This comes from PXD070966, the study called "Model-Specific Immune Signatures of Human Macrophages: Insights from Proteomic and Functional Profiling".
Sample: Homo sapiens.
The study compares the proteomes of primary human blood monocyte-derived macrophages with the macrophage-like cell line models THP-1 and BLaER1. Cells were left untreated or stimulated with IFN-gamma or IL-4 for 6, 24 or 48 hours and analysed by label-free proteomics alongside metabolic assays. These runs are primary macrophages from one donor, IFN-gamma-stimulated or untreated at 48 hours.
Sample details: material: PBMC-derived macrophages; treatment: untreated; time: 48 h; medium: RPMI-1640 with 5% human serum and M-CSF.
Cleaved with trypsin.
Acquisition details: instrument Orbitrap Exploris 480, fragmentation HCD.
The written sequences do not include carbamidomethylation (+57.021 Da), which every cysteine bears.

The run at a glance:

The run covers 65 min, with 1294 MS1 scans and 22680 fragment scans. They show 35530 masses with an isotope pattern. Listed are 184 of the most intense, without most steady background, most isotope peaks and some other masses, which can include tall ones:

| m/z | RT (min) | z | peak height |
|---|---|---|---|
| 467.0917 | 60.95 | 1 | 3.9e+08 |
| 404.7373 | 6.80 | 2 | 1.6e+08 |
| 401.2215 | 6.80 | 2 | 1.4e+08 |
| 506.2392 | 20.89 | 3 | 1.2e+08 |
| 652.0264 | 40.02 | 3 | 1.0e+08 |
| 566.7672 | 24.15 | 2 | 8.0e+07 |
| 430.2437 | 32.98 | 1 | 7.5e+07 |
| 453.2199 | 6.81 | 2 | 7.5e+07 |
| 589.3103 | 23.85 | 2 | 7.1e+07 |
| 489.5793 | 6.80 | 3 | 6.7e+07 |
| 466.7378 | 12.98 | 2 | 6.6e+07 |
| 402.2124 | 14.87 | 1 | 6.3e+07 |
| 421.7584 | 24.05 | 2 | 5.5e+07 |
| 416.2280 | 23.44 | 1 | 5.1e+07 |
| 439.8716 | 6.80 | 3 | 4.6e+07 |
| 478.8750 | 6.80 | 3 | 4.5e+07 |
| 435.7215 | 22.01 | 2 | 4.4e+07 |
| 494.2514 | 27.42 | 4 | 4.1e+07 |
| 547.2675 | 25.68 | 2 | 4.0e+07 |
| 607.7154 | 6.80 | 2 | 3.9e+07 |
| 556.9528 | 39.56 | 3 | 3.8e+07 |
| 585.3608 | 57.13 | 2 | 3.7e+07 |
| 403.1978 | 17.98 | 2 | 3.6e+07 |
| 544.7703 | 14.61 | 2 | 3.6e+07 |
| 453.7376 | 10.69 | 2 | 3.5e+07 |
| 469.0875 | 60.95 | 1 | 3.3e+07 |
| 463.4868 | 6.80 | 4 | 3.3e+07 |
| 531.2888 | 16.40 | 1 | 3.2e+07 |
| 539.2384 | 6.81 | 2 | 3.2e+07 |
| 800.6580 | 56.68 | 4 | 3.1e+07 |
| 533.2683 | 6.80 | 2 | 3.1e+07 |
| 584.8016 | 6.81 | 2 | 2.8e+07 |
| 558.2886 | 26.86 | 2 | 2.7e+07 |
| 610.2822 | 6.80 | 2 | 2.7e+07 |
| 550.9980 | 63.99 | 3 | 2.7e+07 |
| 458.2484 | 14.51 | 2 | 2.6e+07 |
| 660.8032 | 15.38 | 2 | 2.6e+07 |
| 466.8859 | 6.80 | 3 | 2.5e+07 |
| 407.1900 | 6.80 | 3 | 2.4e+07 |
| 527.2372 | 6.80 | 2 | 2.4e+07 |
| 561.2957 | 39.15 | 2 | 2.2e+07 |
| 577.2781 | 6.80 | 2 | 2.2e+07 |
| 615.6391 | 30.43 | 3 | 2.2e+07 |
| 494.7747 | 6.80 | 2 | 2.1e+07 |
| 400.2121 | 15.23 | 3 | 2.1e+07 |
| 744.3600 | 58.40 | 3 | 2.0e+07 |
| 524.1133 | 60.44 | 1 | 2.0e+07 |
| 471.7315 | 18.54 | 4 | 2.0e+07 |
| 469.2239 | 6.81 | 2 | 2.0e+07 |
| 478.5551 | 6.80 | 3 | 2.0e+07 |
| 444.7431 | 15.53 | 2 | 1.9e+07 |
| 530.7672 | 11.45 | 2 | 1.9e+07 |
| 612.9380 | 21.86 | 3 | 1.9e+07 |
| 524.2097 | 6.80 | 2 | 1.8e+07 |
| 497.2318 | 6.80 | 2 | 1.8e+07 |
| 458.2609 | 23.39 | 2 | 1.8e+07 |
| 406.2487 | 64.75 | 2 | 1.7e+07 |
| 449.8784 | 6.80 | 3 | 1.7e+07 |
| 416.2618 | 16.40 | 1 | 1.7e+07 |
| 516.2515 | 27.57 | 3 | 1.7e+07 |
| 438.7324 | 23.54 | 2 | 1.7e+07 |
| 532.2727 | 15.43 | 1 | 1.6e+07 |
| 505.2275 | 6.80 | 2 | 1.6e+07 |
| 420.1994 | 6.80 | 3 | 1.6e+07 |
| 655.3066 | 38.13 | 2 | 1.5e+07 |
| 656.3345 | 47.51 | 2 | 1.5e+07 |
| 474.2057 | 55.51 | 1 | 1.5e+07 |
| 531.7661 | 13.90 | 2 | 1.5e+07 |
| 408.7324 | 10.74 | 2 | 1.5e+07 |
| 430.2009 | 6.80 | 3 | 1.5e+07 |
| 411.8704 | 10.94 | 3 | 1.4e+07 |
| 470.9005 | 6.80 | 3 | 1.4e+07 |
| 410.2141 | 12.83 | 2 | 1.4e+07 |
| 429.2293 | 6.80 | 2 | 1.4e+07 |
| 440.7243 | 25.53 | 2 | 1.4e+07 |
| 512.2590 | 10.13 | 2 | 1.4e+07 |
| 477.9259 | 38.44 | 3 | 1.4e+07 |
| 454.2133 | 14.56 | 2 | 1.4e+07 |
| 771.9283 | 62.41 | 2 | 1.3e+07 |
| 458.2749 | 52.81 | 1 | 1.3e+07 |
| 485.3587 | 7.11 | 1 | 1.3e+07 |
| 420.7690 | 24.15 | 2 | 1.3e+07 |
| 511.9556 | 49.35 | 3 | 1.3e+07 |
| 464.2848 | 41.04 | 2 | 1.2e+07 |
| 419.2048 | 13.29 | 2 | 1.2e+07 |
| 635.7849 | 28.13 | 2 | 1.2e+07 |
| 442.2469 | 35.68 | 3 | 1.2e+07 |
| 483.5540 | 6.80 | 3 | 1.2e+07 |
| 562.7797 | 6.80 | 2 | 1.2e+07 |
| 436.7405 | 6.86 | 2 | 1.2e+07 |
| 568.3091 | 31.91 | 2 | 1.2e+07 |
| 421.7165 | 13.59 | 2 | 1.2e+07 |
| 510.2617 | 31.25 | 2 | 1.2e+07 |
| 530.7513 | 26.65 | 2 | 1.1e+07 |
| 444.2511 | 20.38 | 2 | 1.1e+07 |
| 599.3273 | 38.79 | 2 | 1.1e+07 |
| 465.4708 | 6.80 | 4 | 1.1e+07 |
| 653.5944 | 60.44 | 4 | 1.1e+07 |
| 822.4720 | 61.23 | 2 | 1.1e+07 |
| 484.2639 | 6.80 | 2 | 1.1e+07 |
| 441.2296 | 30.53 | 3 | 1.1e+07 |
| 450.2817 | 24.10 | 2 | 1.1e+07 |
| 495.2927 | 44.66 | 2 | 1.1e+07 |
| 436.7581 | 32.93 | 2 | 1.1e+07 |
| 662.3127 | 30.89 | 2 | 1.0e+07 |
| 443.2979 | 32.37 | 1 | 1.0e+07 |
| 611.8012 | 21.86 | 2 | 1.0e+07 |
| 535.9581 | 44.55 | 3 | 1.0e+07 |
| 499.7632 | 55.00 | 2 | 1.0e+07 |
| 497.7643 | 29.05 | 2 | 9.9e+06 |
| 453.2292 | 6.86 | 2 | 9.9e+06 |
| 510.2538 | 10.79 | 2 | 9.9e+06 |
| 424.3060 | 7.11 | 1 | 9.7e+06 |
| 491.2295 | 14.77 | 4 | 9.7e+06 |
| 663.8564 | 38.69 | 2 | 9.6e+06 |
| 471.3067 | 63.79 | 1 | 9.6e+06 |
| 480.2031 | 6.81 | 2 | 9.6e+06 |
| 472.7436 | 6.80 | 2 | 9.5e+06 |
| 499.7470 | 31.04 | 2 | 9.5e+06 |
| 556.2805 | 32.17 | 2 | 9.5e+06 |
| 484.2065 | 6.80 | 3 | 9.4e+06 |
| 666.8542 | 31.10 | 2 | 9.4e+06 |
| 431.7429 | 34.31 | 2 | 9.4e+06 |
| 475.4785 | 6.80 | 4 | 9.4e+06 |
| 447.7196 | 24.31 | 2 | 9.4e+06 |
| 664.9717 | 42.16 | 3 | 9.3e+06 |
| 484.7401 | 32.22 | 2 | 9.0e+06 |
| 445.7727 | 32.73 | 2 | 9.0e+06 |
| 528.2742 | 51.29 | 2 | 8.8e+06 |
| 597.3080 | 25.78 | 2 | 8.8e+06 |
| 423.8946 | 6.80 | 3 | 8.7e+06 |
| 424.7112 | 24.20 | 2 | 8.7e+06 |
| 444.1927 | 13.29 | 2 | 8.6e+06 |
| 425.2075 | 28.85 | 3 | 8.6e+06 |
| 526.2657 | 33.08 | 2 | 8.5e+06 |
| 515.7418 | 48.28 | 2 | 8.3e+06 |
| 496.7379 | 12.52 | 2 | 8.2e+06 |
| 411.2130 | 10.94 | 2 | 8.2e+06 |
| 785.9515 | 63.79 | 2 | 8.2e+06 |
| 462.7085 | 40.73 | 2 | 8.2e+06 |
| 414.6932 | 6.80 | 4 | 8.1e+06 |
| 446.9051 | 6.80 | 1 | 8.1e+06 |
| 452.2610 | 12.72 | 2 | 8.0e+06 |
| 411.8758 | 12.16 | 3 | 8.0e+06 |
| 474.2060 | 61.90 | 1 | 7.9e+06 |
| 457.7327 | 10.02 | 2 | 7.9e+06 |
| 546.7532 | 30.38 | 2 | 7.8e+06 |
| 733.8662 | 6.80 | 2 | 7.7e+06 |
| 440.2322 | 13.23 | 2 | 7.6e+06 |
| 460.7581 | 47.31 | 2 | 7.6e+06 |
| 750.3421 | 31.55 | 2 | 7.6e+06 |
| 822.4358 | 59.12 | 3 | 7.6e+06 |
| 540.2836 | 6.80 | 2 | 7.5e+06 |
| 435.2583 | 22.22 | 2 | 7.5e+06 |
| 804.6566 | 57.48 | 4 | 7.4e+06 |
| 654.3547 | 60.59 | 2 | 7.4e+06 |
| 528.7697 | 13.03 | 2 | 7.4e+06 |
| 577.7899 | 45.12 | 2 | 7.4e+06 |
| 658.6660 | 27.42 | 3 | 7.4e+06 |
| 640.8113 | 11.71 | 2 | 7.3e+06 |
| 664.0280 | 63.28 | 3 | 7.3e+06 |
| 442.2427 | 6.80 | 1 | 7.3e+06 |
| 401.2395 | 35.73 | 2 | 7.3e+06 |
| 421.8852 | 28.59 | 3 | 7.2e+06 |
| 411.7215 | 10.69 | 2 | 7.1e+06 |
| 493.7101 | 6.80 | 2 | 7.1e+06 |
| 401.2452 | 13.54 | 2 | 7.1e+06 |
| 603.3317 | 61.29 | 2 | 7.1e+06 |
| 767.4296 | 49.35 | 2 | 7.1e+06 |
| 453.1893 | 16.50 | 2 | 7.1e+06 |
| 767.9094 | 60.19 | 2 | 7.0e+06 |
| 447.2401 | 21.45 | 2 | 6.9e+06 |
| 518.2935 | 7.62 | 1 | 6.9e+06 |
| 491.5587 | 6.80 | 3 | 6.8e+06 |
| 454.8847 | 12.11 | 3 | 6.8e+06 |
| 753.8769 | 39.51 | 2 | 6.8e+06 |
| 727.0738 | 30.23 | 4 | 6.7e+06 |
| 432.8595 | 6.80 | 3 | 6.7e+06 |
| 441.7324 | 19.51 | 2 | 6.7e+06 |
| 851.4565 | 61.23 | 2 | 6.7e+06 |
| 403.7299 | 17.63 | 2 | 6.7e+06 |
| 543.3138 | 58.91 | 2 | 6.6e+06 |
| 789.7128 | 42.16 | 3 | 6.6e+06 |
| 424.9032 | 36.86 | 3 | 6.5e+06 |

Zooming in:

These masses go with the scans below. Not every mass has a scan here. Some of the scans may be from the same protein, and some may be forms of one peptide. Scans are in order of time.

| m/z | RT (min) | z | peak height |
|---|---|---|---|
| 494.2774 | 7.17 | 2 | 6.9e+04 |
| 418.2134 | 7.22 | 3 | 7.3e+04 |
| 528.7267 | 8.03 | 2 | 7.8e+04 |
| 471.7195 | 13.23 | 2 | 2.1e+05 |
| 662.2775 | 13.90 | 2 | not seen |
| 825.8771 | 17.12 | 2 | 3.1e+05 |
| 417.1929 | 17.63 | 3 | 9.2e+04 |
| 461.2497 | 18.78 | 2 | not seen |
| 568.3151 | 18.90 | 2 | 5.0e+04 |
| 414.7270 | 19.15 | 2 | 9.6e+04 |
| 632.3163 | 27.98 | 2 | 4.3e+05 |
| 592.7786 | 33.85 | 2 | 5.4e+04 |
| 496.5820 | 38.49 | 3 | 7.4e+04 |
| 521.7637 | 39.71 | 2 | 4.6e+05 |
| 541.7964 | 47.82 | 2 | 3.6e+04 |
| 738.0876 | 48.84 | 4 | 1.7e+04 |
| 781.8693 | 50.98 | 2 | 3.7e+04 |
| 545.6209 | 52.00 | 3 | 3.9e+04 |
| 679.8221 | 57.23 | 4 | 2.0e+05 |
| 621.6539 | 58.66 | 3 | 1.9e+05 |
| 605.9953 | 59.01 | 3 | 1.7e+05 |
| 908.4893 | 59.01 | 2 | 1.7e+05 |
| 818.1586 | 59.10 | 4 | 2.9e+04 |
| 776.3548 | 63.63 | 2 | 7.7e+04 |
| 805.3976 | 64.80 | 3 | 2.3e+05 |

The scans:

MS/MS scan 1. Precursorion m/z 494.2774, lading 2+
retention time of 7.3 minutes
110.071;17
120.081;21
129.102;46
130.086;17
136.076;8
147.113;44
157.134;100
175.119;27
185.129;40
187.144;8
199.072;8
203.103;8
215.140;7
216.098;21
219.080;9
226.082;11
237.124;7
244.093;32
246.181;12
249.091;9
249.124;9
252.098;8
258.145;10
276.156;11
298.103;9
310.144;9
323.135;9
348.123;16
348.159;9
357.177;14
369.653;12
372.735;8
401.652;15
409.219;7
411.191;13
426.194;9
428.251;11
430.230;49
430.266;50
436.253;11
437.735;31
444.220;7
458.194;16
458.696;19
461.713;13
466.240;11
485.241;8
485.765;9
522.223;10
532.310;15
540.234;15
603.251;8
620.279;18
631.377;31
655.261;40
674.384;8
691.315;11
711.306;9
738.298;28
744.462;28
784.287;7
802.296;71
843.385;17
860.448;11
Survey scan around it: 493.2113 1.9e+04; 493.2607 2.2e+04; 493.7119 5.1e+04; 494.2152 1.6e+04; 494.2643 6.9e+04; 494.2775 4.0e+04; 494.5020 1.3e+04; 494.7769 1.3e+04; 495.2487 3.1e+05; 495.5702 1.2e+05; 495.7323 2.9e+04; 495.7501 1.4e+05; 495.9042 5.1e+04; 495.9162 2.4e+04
Assigned peaks: [(147.113, "y1"), (276.156, "y2"), (532.310, "y4"), (631.377, "y5"), (744.462, "y6"), (372.735, "y6(2+)"), (244.093, "b2"), (357.177, "b3"), (129.102, "y1-18"), (130.086, "y1-17"), (258.145, "y2-18"), (428.251, "y7-17(2+)"), (226.082, "b2-18"), (216.098, "a2"), (485.765, "parent-17(2+)")]
Ranked matches:
  DQLVQKEK 98%

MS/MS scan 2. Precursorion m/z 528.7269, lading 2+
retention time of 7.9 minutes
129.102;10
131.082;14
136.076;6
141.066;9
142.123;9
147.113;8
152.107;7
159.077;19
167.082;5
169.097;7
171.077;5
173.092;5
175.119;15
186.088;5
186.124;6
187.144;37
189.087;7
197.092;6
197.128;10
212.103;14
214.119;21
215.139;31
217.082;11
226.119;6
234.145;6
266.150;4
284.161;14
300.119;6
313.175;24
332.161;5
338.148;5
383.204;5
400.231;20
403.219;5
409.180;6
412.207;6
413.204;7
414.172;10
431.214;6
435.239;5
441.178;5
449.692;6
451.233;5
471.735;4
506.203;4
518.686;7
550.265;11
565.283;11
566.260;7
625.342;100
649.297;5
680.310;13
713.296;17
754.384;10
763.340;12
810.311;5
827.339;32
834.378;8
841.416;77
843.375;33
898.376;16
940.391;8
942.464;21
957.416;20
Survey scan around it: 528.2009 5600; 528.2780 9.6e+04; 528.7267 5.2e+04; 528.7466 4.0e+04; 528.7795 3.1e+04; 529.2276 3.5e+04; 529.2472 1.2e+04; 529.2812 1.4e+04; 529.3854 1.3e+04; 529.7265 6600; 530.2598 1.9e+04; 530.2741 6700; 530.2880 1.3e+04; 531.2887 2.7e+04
Assigned peaks: [(175.119, "y1"), (435.239, "y3"), (550.265, "y4"), (713.296, "y5"), (827.339, "y6"), (414.172, "y6(2+)"), (898.376, "y7"), (449.692, "y7(2+)"), (159.077, "b2"), (649.297, "y5-64"), (763.340, "y6-64"), (810.311, "y6-17"), (834.378, "y7-64"), (441.178, "y7-17(2+)"), (141.066, "b2-18"), (212.103, "b3-18"), (131.082, "a2")]
Ranked matches:
  ASANM[+31.9898]DLM[+15.9949]R 90%

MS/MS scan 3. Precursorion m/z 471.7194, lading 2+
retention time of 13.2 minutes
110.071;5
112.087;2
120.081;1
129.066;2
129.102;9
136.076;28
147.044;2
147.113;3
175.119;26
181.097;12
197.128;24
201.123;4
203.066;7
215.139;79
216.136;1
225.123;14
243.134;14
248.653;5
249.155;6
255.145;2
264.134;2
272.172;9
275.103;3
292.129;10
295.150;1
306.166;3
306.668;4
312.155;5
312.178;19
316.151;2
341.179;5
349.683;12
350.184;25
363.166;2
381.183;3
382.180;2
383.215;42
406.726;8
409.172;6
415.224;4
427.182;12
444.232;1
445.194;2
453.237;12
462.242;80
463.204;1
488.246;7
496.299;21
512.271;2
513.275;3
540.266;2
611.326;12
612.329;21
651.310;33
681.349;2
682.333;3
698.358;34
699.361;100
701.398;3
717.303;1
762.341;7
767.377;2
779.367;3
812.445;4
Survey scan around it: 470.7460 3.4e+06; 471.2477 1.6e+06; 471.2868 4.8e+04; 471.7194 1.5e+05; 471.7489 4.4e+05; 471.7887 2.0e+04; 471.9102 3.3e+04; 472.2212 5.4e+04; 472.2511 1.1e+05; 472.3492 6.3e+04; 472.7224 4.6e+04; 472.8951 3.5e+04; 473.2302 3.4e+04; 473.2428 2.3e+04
Assigned peaks: [(175.119, "y1"), (272.172, "y2"), (488.246, "y4"), (651.310, "y5"), (779.367, "y6"), (292.129, "b2"), (255.145, "y2-17"), (762.341, "y6-17"), (381.183, "y6-18(2+)"), (275.103, "b2-17"), (264.134, "a2"), (463.204, "parent-17(2+)"), (112.087, "immonium R-17"), (136.076, "immonium Y")]
Ranked matches:
  YQYSEPR 99%
Probable second peptide in the scan: ELSDIAHR [z=2] - b2 243.134, y2 312.178, y3 383.215, b4 445.194, y4 496.299, y5 611.326, y6 698.358

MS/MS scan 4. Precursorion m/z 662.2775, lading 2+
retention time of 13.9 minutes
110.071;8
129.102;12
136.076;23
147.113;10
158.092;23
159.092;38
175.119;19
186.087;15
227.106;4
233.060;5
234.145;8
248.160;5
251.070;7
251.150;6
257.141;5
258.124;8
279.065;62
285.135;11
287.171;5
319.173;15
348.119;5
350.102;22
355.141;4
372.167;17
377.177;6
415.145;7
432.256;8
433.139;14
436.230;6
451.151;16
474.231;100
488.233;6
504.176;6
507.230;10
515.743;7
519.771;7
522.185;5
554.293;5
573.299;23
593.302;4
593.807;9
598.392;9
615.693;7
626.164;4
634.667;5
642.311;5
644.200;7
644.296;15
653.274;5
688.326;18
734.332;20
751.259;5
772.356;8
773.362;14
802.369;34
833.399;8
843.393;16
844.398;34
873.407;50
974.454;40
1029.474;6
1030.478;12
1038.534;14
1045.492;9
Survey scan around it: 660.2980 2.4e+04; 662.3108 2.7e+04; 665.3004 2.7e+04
Assigned peaks: [(175.119, "y1"), (377.177, "y3"), (474.231, "y4"), (573.299, "y5"), (688.326, "y6"), (802.369, "y7"), (873.407, "y8"), (974.454, "y9"), (1045.492, "y10"), (279.065, "b2"), (350.102, "b3"), (451.151, "b4"), (522.185, "b5"), (751.259, "b7"), (158.092, "y1-17"), (433.139, "b4-18"), (504.176, "b5-18"), (251.070, "a2"), (653.274, "parent-18(2+)"), (186.087, "int(AN)")]
Ranked matches:
  M[+31.9898]DATANDVPSDR 85%

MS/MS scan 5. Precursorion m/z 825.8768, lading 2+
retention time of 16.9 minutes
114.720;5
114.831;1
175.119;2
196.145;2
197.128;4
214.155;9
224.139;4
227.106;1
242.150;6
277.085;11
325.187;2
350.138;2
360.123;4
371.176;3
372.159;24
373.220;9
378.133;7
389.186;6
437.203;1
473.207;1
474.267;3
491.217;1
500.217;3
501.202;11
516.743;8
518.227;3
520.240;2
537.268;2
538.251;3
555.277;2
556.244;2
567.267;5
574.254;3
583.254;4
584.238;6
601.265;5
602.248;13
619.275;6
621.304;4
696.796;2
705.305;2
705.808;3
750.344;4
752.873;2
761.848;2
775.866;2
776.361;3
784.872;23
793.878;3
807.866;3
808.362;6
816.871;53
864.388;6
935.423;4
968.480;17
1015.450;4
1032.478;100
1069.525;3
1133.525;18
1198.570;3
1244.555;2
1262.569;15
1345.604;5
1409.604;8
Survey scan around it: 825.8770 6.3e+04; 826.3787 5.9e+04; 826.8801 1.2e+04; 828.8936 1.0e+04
Assigned peaks: [(175.119, "y1"), (373.220, "y3"), (474.267, "y4"), (621.304, "y5"), (750.344, "y6"), (864.388, "y7"), (935.423, "y8"), (1032.478, "y9"), (516.743, "y9(2+)"), (1133.525, "y10"), (567.267, "y10(2+)"), (1262.569, "y11"), (1409.604, "y12"), (705.305, "y12(2+)"), (761.848, "y13(2+)"), (242.150, "b2"), (389.186, "b3"), (518.227, "b4"), (619.275, "b5"), (968.480, "y9-64"), (1015.450, "y9-17"), (1069.525, "y10-64"), (1198.570, "y11-64"), (1244.555, "y11-18"), (1345.604, "y12-64"), (696.796, "y12-17(2+)"), (224.139, "b2-18"), (325.187, "b3-64"), (371.176, "b3-18"), (372.159, "b3-17"), (500.217, "b4-18"), (501.202, "b4-17"), (555.277, "b5-64"), (601.265, "b5-18"), (602.248, "b5-17"), (214.155, "a2"), (793.878, "parent-64(2+)"), (816.871, "parent-18(2+)"), (277.085, "int(M[+15.9949]E)"), (360.123, "int(M[+15.9949]ET-18)"), (378.133, "int(M[+15.9949]ET)"), (491.217, "int(LM[+15.9949]ET)"), (705.808, "y12(2+) 13C")]
Ranked matches:
  QLM[+15.9949]ETPANEM[+15.9949]TPTR 99%

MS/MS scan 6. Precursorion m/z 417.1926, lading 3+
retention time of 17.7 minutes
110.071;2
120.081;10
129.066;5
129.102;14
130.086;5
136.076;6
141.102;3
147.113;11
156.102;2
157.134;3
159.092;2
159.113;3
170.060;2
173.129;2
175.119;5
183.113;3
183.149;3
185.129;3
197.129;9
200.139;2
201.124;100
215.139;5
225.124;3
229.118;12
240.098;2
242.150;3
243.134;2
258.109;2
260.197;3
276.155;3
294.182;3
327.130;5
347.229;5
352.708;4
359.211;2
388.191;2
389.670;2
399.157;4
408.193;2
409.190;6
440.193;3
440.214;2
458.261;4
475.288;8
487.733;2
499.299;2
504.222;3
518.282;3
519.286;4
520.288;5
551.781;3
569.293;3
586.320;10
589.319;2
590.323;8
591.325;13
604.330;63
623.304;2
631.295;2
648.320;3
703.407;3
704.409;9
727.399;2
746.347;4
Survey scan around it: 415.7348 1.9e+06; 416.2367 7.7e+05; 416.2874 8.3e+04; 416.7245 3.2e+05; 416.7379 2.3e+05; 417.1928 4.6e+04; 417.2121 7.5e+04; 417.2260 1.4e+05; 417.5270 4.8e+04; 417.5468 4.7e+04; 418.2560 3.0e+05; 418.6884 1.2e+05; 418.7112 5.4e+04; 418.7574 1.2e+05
Assigned peaks: [(175.119, "y1"), (631.295, "y5"), (389.670, "y6(2+)"), (440.193, "y7(2+)"), (504.222, "y9(2+)"), (243.134, "b2"), (408.193, "y7-64(2+)"), (225.124, "b2-18"), (215.139, "a2"), (110.071, "immonium H"), (120.081, "immonium F")]
Ranked matches:
  ELGATM[+15.9949]DGFHR 90%

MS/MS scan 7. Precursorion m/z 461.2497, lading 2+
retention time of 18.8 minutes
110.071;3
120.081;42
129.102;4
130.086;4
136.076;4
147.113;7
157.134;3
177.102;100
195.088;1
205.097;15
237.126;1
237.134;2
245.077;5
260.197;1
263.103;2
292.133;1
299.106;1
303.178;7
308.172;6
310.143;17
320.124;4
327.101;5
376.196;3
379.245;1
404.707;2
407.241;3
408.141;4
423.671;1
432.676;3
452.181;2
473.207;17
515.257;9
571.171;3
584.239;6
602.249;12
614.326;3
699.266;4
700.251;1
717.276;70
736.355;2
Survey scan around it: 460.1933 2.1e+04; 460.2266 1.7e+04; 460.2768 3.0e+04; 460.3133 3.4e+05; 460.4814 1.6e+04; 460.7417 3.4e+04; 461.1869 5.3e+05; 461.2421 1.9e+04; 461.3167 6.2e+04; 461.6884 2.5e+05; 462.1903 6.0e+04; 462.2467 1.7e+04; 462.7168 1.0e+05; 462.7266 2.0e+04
Assigned peaks: [(303.178, "y2"), (515.257, "y4"), (614.326, "y5"), (376.196, "y6(2+)"), (404.707, "y7(2+)"), (308.172, "b3"), (407.241, "b4"), (379.245, "a4"), (110.071, "immonium H")]
Ranked matches:
  IGHVPDQR 85%

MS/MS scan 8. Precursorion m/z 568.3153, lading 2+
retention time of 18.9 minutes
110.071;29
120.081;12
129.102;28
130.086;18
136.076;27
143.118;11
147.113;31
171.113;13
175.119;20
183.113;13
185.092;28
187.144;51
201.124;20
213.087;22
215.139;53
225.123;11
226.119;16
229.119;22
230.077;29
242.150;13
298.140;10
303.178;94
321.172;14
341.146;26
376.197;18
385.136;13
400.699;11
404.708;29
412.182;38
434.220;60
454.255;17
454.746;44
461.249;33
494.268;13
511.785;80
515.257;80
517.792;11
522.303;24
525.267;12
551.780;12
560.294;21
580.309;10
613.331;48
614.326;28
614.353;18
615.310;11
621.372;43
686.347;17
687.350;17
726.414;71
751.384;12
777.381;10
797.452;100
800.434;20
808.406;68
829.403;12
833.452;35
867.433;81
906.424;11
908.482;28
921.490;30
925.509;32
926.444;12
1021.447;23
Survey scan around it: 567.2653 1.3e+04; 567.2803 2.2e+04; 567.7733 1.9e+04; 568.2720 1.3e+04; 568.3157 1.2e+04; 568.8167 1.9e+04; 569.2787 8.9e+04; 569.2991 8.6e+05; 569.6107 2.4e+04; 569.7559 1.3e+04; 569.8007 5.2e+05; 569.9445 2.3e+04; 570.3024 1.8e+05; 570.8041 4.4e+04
Relative to scan 7, the neutral mass is about 214.13 Da heavier. Recurring here: scan 7's y2, y4, y5, y6(2+) and y7(2+). Moved by the same mass: scan 7's b3 to 522.303 (b5 here), b4 to 621.372 (b6 here).
Assigned peaks: [(175.119, "y1"), (303.178, "y2"), (515.257, "y4"), (614.326, "y5"), (751.384, "y6"), (376.197, "y6(2+)"), (808.406, "y7"), (404.708, "y7(2+)"), (921.490, "y8"), (461.249, "y8(2+)"), (517.792, "y9(2+)"), (215.139, "b2"), (522.303, "b5"), (621.372, "b6"), (833.452, "b8"), (187.144, "a2"), (341.146, "int(PDQ)"), (110.071, "immonium H")]
Ranked matches:
  TLIGHVPDQR 99%

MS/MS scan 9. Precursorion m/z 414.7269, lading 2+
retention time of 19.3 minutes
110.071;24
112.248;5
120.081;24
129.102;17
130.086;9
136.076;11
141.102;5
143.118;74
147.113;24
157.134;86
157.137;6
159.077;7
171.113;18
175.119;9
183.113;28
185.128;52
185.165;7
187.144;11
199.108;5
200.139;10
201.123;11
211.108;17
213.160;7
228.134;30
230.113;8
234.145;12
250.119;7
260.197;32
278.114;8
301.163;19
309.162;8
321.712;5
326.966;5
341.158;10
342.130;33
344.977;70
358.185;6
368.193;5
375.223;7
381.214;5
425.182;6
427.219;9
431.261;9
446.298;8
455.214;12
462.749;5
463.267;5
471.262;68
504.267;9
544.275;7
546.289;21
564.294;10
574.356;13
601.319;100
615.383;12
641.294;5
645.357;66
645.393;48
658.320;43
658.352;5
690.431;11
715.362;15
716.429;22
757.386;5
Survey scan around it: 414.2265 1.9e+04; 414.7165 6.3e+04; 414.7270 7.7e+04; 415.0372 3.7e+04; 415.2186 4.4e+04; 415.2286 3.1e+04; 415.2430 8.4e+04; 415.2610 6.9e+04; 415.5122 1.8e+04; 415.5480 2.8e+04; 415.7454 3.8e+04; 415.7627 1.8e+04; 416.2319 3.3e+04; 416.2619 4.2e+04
Assigned peaks: [(147.113, "y1"), (260.197, "y2"), (375.223, "y3"), (504.267, "y4"), (601.319, "y5"), (301.163, "y5(2+)"), (715.362, "y6"), (358.185, "y6(2+)"), (228.134, "b2"), (129.102, "y1-18"), (130.086, "y1-17"), (211.108, "b2-17"), (200.139, "a2"), (342.130, "int(PED)"), (455.214, "int(PEDI)")]
Ranked matches:
  LNPEDIK 99%
Probable second peptide in the scan: AVNYFSK [z=2] - b2 171.113, y2 234.145, y3 381.214, y4 544.275, y5 658.320, y6 757.386

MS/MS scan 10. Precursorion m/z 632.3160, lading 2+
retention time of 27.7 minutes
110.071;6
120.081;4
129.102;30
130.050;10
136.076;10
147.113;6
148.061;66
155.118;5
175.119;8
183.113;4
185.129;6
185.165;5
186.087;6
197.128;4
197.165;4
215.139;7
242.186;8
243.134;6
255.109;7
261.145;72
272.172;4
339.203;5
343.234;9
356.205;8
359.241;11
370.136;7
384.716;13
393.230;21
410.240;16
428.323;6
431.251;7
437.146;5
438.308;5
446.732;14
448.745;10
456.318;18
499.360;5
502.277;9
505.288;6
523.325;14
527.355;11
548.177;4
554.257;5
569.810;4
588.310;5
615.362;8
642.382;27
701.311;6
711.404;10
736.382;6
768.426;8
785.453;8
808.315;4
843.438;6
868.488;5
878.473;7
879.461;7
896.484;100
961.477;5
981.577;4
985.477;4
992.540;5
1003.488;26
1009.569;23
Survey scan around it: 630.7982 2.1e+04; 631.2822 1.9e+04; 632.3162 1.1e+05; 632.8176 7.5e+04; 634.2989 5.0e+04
Assigned peaks: none made
Ranked matches: unknown

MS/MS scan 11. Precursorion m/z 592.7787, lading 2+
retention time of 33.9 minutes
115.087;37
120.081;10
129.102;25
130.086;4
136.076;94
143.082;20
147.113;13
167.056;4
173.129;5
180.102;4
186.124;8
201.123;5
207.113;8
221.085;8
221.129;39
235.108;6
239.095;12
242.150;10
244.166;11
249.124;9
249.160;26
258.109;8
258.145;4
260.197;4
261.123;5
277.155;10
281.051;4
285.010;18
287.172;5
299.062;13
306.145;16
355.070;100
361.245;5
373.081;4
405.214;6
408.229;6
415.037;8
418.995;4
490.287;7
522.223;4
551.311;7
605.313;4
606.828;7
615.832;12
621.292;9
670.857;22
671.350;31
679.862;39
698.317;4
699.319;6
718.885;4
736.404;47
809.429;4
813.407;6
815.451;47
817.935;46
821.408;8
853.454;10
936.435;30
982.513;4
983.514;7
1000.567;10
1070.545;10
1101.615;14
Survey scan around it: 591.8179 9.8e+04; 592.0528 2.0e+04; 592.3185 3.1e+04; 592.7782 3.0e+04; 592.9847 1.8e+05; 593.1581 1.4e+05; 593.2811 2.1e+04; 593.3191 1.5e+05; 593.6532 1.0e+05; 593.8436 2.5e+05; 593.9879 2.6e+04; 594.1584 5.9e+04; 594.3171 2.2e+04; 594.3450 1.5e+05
Assigned peaks: [(147.113, "y1"), (244.166, "y2"), (522.223, "y4"), (621.292, "y5"), (821.408, "y7"), (936.435, "y8"), (249.124, "b2"), (129.102, "y1-18"), (130.086, "y1-17"), (221.129, "a2"), (120.081, "immonium F")]
Ranked matches:
  TFDSIVM[+31.9898]DPK 40%

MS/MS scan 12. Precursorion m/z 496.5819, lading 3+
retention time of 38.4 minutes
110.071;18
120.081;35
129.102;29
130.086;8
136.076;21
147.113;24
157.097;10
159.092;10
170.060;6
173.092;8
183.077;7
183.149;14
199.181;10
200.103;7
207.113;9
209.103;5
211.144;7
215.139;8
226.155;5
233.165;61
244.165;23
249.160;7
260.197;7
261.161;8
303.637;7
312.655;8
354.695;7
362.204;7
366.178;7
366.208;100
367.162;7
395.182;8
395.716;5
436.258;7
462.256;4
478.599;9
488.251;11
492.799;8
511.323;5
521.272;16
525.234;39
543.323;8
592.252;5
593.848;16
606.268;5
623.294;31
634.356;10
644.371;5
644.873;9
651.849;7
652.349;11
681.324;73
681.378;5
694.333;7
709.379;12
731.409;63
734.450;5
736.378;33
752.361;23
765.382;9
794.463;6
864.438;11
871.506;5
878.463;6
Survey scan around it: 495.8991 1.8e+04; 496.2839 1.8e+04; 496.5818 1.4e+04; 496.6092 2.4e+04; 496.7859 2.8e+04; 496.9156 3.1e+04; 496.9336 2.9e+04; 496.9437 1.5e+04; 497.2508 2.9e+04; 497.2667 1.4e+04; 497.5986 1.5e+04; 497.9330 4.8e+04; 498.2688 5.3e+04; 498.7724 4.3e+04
Assigned peaks: [(147.113, "y1"), (362.204, "y3"), (525.234, "y4"), (312.655, "y5(2+)"), (681.324, "y6"), (752.361, "y7"), (395.182, "b3"), (623.294, "b5"), (736.378, "b6"), (864.438, "b8"), (129.102, "y1-18"), (130.086, "y1-17"), (173.092, "y3-17(2+)"), (366.178, "int(HLD)"), (110.071, "immonium H"), (159.092, "immonium W")]
Ranked matches:
  WAHLDIAGVM[+31.9898]TNK 90%

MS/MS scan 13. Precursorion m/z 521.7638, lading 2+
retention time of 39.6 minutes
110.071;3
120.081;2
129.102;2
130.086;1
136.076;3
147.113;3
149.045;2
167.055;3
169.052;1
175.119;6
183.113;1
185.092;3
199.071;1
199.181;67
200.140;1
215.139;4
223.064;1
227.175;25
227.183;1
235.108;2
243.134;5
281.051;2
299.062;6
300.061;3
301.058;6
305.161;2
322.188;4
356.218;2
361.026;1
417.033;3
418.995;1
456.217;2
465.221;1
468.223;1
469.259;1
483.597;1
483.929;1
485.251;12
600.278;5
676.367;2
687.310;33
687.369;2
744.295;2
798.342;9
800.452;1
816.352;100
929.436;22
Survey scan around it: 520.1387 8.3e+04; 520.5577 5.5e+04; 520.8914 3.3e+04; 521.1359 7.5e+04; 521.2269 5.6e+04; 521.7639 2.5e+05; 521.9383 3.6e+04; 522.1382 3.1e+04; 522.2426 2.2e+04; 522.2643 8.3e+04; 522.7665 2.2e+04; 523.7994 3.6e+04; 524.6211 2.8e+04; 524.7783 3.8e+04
Assigned peaks: [(175.119, "y1"), (322.188, "y2"), (485.251, "y3"), (600.278, "y4"), (687.310, "y5"), (816.352, "y6"), (929.436, "y7"), (465.221, "y7(2+)"), (227.175, "b2"), (356.218, "b3"), (305.161, "y2-17"), (468.223, "y3-17"), (798.342, "y6-18"), (456.217, "y7-18(2+)"), (199.181, "a2"), (215.139, "int(LE-28)"), (243.134, "int(LE)"), (120.081, "immonium F"), (136.076, "immonium Y")]
Ranked matches:
  LLESDYFR 99%

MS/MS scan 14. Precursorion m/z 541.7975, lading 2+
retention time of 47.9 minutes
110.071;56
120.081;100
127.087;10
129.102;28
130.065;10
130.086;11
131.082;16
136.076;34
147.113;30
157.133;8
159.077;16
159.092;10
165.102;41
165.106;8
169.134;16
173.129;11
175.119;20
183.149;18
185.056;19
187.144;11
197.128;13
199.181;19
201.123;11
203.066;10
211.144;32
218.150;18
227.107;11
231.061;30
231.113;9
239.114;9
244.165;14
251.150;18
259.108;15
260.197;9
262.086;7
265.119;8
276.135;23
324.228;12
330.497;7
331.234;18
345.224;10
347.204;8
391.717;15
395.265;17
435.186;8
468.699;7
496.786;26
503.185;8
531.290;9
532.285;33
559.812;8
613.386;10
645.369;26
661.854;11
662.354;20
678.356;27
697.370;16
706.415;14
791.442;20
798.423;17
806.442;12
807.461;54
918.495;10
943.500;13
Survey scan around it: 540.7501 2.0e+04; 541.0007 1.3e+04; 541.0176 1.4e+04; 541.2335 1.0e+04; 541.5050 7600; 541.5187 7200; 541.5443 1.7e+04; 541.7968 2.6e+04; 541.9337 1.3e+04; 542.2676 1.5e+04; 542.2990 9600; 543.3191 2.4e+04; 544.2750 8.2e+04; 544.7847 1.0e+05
Assigned peaks: [(147.113, "y1"), (260.197, "y2"), (706.415, "y6"), (807.461, "y7"), (276.135, "b2"), (129.102, "y1-18"), (130.086, "y1-17"), (918.495, "y8-17"), (259.108, "b2-17"), (435.186, "int(TGFE)"), (120.081, "immonium F")]
Ranked matches:
  FQTGFEILK 95%

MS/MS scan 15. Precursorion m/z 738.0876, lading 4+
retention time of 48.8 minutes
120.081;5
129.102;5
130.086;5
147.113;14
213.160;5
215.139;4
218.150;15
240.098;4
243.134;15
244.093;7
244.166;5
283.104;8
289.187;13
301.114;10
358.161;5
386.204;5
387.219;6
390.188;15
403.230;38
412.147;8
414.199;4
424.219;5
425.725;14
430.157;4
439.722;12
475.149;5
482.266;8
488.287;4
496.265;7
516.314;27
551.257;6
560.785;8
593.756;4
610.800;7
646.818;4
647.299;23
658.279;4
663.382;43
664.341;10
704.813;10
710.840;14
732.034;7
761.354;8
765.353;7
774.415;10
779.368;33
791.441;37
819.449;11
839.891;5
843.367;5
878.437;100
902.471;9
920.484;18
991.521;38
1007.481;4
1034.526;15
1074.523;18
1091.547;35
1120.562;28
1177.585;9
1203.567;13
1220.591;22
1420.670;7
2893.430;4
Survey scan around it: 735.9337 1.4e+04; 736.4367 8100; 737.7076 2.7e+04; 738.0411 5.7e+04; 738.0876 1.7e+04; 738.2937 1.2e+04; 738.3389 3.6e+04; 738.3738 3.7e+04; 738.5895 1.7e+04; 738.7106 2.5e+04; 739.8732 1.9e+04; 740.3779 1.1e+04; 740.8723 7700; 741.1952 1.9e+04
Assigned peaks: [(147.113, "y1"), (244.166, "y2"), (488.287, "y4"), (819.449, "y7"), (647.299, "y11(2+)"), (704.813, "y12(2+)"), (761.354, "y13(2+)"), (843.367, "b8"), (593.756, "b11(2+)"), (658.279, "b12(2+)"), (130.086, "y1-17"), (1007.481, "b10-64"), (129.102, "a2"), (120.081, "immonium F")]
Ranked matches:
  VGHM[+15.9949]SSVELDDELLDPDM[+15.9949]DPPHPFPK 90%
Probable second peptide in the scan: LGEHNIDVLEGNEQFINAAK [z=3] - y2 218.150, y3 289.187, y4 403.230, y5 516.314, b5 551.257, y6 663.382, b6 664.341, b7 779.368, y7 791.441, b8 878.437, y8 920.484, b9 991.521, y9 1034.526, y10 1091.547, b10 1120.562, b11 1177.585, y11 1220.591, b13 1420.670

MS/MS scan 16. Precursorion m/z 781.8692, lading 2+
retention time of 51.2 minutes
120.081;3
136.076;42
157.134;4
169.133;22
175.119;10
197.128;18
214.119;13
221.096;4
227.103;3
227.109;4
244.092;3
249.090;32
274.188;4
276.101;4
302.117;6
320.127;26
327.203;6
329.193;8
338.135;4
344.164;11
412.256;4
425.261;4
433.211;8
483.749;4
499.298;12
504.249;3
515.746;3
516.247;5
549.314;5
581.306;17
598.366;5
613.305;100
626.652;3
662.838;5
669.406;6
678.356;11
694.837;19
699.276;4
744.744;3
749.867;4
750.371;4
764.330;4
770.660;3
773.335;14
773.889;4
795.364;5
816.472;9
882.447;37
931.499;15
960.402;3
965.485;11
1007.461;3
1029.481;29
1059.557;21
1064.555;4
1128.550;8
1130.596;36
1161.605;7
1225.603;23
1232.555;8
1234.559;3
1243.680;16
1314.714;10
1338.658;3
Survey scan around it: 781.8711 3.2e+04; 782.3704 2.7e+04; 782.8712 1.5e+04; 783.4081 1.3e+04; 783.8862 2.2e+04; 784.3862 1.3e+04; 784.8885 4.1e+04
Assigned peaks: [(175.119, "y1"), (274.188, "y2"), (549.314, "y4"), (678.356, "y5"), (882.447, "y7"), (1029.481, "y8"), (1128.550, "y9"), (1225.603, "y10"), (613.305, "y10(2+)"), (694.837, "y11(2+)"), (338.135, "b3"), (433.211, "y7-17(2+)"), (965.485, "y8-64"), (1064.555, "y9-64"), (1161.605, "y10-64"), (581.306, "y10-64(2+)"), (662.838, "y11-64(2+)"), (320.127, "b3-18"), (516.247, "b5-18"), (749.867, "parent-64(2+)"), (169.133, "int(PV-28)"), (197.128, "int(PV)"), (344.164, "int(PVM[+15.9949])"), (120.081, "immonium F"), (136.076, "immonium Y"), (750.371, "parent-64(2+) 13C")]
Ranked matches:
  SSYPVM[+15.9949]GFEFQVR 99%
Probable second peptide in the scan: M[+15.9949]TALAQDFAVGLGPR [z=2] - b2 249.090, y3 329.193, y5 499.298, b5 504.249, y6 598.366, y7 669.406, y8 816.472, y9 931.499, y10 1059.557, y11 1130.596, y12 1243.680, y13 1314.714

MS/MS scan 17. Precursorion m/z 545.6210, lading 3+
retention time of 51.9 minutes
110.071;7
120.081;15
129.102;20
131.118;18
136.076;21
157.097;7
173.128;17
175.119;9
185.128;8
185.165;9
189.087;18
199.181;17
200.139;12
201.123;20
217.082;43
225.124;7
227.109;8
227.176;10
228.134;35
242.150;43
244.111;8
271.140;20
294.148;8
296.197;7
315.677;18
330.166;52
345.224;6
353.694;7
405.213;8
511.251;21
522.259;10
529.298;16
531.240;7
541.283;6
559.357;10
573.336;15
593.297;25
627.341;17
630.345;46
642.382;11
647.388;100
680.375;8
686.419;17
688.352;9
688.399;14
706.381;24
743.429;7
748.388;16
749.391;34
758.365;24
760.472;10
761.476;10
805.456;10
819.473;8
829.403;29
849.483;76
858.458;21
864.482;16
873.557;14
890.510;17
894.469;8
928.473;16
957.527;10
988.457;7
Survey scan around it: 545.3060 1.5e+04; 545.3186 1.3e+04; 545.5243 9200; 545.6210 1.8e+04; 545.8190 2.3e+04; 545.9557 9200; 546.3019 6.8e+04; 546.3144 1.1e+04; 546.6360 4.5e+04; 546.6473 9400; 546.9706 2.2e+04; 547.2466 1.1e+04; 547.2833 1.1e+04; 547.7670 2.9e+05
Assigned peaks: none made
Ranked matches: no confident match

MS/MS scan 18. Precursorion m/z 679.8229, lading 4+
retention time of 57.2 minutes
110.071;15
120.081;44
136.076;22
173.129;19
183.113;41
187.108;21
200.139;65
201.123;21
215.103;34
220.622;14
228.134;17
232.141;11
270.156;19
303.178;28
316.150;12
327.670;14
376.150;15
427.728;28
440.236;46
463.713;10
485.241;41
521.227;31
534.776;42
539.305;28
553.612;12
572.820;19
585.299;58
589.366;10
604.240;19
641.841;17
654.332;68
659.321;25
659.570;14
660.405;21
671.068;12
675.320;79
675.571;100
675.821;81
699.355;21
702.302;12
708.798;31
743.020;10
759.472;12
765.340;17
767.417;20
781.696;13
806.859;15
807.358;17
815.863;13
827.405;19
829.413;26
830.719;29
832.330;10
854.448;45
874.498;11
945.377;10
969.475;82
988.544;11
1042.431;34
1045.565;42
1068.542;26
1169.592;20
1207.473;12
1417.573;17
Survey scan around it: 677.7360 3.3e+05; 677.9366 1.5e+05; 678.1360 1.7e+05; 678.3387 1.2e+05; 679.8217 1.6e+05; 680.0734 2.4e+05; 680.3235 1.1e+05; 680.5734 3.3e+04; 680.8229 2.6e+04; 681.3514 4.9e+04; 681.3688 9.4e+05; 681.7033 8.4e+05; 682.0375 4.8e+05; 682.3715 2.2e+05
Assigned peaks: [(232.141, "y2"), (303.178, "y3"), (440.236, "y4"), (220.622, "y4(2+)"), (539.305, "y5"), (270.156, "y5(2+)"), (654.332, "y6"), (327.670, "y6(2+)"), (767.417, "y7"), (854.448, "y8"), (427.728, "y8(2+)"), (969.475, "y9"), (485.241, "y9(2+)"), (1068.542, "y10"), (534.776, "y10(2+)"), (1169.592, "y11"), (585.299, "y11(2+)"), (641.841, "y12(2+)"), (699.355, "y13(2+)"), (829.413, "y15(2+)"), (743.020, "y20(3+)"), (228.134, "b2"), (463.713, "b8-18(2+)"), (1042.431, "b9-17"), (521.227, "b9-18(2+)"), (1417.573, "b12-17"), (708.798, "b12-18(2+)"), (765.340, "b13-18(2+)"), (815.863, "b14-18(2+)"), (200.139, "a2"), (675.320, "parent-18(4+)"), (675.571, "parent-17(4+)"), (173.129, "int(TV-28)"), (183.113, "int(TV-18)"), (201.123, "int(TV)"), (316.150, "int(TVD)"), (376.150, "int(DPY)"), (110.071, "immonium H"), (120.081, "immonium F"), (136.076, "immonium Y"), (675.821, "parent-17(4+) 13C")]
Ranked matches:
  QVFDGLHM[+15.9949]DPYDLTVDSLDVHAGR 99%
Probable second peptide in the scan: DVVGNDVATILSR [z=2] - b2 215.103, y5 589.366, y6 660.405, y7 759.472, y8 874.498, y9 988.544, y10 1045.565

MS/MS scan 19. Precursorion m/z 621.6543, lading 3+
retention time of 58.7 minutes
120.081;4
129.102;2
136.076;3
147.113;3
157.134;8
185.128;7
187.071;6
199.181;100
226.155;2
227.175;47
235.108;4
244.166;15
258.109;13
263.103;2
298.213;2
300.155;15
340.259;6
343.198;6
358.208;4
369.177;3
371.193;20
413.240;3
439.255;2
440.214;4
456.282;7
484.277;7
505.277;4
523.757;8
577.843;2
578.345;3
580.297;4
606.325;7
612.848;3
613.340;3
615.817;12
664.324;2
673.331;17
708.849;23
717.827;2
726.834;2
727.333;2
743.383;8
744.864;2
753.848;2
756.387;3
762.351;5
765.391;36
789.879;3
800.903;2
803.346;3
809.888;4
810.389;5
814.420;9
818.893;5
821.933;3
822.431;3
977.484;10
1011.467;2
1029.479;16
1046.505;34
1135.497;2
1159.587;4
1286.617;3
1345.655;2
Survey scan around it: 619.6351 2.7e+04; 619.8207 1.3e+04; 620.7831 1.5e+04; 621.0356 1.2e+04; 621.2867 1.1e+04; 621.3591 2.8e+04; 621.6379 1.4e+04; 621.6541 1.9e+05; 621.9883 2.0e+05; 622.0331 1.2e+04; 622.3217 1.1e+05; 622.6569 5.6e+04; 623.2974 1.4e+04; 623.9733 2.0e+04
Assigned peaks: none made
Ranked matches: no confident match

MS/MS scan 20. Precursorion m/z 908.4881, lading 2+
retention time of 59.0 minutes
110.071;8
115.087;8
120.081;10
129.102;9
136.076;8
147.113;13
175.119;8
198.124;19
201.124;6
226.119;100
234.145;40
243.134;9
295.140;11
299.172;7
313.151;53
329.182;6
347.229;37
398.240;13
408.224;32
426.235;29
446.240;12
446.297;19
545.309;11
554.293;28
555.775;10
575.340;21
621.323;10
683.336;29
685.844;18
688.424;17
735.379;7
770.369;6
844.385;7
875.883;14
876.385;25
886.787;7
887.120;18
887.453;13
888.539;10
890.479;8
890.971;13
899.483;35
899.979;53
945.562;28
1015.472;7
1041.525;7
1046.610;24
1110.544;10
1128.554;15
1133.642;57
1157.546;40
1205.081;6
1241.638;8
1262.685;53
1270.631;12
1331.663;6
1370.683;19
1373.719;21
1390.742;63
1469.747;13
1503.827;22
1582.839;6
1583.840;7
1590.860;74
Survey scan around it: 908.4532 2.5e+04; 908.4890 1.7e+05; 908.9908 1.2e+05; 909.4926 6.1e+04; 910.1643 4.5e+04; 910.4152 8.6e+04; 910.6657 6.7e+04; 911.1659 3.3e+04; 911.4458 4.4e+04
Assigned peaks: [(147.113, "y1"), (234.145, "y2"), (347.229, "y3"), (446.297, "y4"), (575.340, "y5"), (688.424, "y6"), (888.539, "y8"), (945.562, "y9"), (1046.610, "y10"), (1133.642, "y11"), (1262.685, "y12"), (1390.742, "y13"), (1503.827, "y14"), (1590.860, "y15"), (226.119, "b2"), (313.151, "b3"), (426.235, "b4"), (554.293, "b5"), (683.336, "b6"), (770.369, "b7"), (1015.472, "b10"), (1128.554, "b11"), (1241.638, "b12"), (1370.683, "b13"), (1469.747, "b14"), (1582.839, "b15"), (129.102, "y1-18"), (1373.719, "y13-17"), (295.140, "b3-18"), (408.224, "b4-18"), (1110.544, "b11-18"), (198.124, "a2"), (398.240, "a4"), (899.483, "parent-18(2+)"), (899.979, "parent-17(2+)"), (201.124, "int(SI)"), (243.134, "int(IE)"), (329.182, "int(QSI)"), (1583.840, "b15 13C")]
Ranked matches:
  PQSIQESTGSIIEVLSK 99%

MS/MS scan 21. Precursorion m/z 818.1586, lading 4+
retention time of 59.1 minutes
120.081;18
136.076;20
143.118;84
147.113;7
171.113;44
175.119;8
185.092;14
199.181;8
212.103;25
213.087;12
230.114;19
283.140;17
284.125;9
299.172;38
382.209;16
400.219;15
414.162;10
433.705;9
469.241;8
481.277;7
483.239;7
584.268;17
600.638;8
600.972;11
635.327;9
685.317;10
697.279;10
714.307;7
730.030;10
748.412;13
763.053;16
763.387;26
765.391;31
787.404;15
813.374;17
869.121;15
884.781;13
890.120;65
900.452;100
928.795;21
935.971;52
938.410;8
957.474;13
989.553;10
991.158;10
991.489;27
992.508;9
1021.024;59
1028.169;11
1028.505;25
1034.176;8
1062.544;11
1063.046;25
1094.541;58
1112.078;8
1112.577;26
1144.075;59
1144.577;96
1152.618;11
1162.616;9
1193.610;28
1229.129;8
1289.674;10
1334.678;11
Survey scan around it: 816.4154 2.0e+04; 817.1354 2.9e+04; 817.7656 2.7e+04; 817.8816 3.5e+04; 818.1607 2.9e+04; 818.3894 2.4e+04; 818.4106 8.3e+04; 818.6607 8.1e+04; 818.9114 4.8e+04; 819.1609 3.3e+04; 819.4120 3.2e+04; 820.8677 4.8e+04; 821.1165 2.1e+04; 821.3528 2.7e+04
Assigned peaks: [(175.119, "y1"), (635.327, "y5"), (748.412, "y6"), (989.553, "y8"), (1152.618, "y9"), (1289.674, "y10"), (787.404, "y12(2+)"), (900.452, "y14(2+)"), (600.638, "y14(3+)"), (935.971, "y15(2+)"), (992.508, "y16(2+)"), (1021.024, "y17(2+)"), (1094.541, "y18(2+)"), (730.030, "y18(3+)"), (1144.075, "y19(2+)"), (763.053, "y19(3+)"), (1193.610, "y20(2+)"), (1229.129, "y21(2+)"), (1334.678, "y23(2+)"), (890.120, "y23(3+)"), (957.474, "y25(3+)"), (991.158, "y26(3+)"), (171.113, "b2"), (299.172, "b3"), (400.219, "b4"), (813.374, "b8"), (1062.544, "y18-64(2+)"), (1112.078, "y19-64(2+)"), (382.209, "b4-18"), (469.241, "b5-18"), (584.268, "b6-18"), (143.118, "a2"), (185.092, "int(DP-28)"), (212.103, "int(PN)"), (213.087, "int(DP)"), (230.114, "int(QT)"), (283.140, "int(PNA)"), (414.162, "int(SDPN)"), (481.277, "int(PNAVV)"), (120.081, "immonium F"), (136.076, "immonium Y"), (600.972, "y14(3+) 13C"), (763.387, "y19(3+) 13C"), (991.489, "y26(3+) 13C"), (1063.046, "y18-64(2+) 13C"), (1144.577, "y19(2+) 13C")]
Ranked matches:
  GIQTSDPNAVVM[+15.9949]GLAPEHFHYQILNQAFR 99%

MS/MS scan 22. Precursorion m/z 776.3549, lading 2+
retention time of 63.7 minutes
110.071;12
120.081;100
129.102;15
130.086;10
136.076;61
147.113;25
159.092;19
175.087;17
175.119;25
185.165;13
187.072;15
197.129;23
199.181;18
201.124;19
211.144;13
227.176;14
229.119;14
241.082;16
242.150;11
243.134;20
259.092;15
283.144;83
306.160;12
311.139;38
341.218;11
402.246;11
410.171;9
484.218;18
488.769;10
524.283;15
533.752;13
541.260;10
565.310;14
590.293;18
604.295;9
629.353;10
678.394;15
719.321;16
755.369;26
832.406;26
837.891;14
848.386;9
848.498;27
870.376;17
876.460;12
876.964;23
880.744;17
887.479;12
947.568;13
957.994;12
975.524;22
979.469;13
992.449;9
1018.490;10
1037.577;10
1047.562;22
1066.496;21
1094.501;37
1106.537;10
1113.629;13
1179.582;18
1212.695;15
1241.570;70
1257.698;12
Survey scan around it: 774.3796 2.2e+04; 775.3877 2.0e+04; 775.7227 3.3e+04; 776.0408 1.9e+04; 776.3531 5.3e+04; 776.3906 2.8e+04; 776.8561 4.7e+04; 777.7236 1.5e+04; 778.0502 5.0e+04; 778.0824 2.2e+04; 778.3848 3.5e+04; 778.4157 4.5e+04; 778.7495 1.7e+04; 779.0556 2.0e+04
Assigned peaks: [(147.113, "y1"), (604.295, "y5"), (719.321, "y6"), (832.406, "y7"), (979.469, "y8"), (1094.501, "y9"), (1241.570, "y10"), (311.139, "b2"), (129.102, "y1-18"), (130.086, "y1-17"), (283.144, "a2"), (410.171, "int(FFD)"), (120.081, "immonium F"), (136.076, "immonium Y")]
Ranked matches:
  YFFDFLDEQAEK 99%

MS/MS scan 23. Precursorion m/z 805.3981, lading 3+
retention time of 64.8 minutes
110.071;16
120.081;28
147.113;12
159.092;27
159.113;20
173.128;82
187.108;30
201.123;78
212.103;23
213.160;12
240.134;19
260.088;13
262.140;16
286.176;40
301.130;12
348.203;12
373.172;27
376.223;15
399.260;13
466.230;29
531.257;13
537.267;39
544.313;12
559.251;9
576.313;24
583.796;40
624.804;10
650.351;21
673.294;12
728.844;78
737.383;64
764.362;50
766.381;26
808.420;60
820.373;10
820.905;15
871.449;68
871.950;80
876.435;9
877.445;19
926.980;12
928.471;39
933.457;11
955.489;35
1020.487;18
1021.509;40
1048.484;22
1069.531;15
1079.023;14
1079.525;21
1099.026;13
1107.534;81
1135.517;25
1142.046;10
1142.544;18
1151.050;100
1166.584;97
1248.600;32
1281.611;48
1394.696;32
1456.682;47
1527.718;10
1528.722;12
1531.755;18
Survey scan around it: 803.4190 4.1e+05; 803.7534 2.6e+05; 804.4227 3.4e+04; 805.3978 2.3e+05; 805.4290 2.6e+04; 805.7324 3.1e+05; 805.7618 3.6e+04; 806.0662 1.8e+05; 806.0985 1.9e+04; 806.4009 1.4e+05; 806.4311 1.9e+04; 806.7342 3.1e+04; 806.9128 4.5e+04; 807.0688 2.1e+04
Assigned peaks: [(147.113, "y1"), (262.140, "y2"), (466.230, "y4"), (537.267, "y5"), (650.351, "y6"), (737.383, "y7"), (808.420, "y8"), (955.489, "y9"), (1069.531, "y10"), (1166.584, "y11"), (583.796, "y11(2+)"), (1281.611, "y12"), (1394.696, "y13"), (1531.755, "y14"), (766.381, "y14(2+)"), (871.449, "y16(2+)"), (928.471, "y17(2+)"), (1021.509, "y18(2+)"), (1079.023, "y19(2+)"), (1107.534, "y20(2+)"), (1151.050, "y21(2+)"), (201.123, "b2"), (373.172, "b4"), (559.251, "b5"), (673.294, "b6"), (1020.487, "b9"), (1248.600, "b11"), (624.804, "b11(2+)"), (1099.026, "y20-17(2+)"), (1142.046, "y21-18(2+)"), (1142.544, "y21-17(2+)"), (240.134, "b3-18"), (173.128, "a2"), (531.257, "a5"), (212.103, "int(NP)"), (260.088, "int(SGD)"), (301.130, "int(WN)"), (348.203, "int(PLH)"), (576.313, "int(PLHID)"), (110.071, "immonium H"), (120.081, "immonium F"), (159.092, "immonium W"), (871.950, "y16(2+) 13C"), (1079.525, "y19(2+) 13C")]
Ranked matches:
  LSGDWNPLHIDPNFASLAGFDK 99%

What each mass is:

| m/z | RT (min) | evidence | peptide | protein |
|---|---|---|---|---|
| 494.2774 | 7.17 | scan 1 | DQLVQKEK | ZZEF1 |
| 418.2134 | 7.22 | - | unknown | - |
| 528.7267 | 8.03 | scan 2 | ASANM[+31.9898]DLM[+15.9949]R | LAP3 |
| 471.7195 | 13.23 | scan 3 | YQYSEPR | AMPD3 |
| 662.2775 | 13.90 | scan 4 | M[+31.9898]DATANDVPSDR | PDIA4 |
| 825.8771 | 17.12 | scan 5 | QLM[+15.9949]ETPANEM[+15.9949]TPTR | LAP3 |
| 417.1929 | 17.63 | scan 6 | ELGATM[+15.9949]DGFHR | WASHC5 |
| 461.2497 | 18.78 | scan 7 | IGHVPDQR | PCK2 |
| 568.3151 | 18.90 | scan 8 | TLIGHVPDQR | PCK2 |
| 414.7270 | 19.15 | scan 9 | LNPEDIK | ACLY |
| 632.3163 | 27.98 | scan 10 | unknown | - |
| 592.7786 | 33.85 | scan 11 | TFDSIVM[+31.9898]DPK (only a guess) | PDIA4, if the peptide is right |
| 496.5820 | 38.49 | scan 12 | WAHLDIAGVM[+31.9898]TNK | LAP3 |
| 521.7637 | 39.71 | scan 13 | LLESDYFR | ERO1A |
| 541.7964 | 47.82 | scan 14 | FQTGFEILK | ZZEF1 |
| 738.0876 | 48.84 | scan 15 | VGHM[+15.9949]SSVELDDELLDPDM[+15.9949]DPPHPFPK | CLCN7 |
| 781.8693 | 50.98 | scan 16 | SSYPVM[+15.9949]GFEFQVR | WDFY1 |
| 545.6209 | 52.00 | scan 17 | unknown | - |
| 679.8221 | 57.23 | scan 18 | QVFDGLHM[+15.9949]DPYDLTVDSLDVHAGR | AMPD3 |
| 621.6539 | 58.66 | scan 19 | unknown | - |
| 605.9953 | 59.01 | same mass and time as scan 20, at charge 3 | PQSIQESTGSIIEVLSK | HSD17B4 |
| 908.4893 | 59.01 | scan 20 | PQSIQESTGSIIEVLSK | HSD17B4 |
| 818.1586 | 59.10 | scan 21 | GIQTSDPNAVVM[+15.9949]GLAPEHFHYQILNQAFR | HDHD2 |
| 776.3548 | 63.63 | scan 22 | YFFDFLDEQAEK | PLXNB2 |
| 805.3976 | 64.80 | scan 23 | LSGDWNPLHIDPNFASLAGFDK | HSD17B4 |

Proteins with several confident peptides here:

- Scans 1 and 14: 2 peptides of Zinc finger ZZ-type and EF-hand domain-containing protein 1 (ZZEF1, O43149). These scans cover residues 224-231 and 2802-2810 of its 2961 residues.
- Scans 2, 5 and 12: 3 peptides of Cytosol aminopeptidase (LAP3, P28838). These scans cover residues 201-214, 295-303 and 477-489 of its 519 residues.
- Scans 3 and 18: 2 peptides of AMP deaminase 3 (AMPD3, Q01432). These scans cover residues 357-380 and 433-439 of its 767 residues.
- Scans 7 and 8: 2 peptides of Phosphoenolpyruvate carboxykinase [GTP], mitochondrial (PCK2, Q16822). These scans cover residues 235-244 of its 640 residues.
- Scans 20 and 23: 2 peptides of Peroxisomal multifunctional enzyme type 2 (HSD17B4, P51659). These scans cover residues 285-301 and 507-528 of its 736 residues.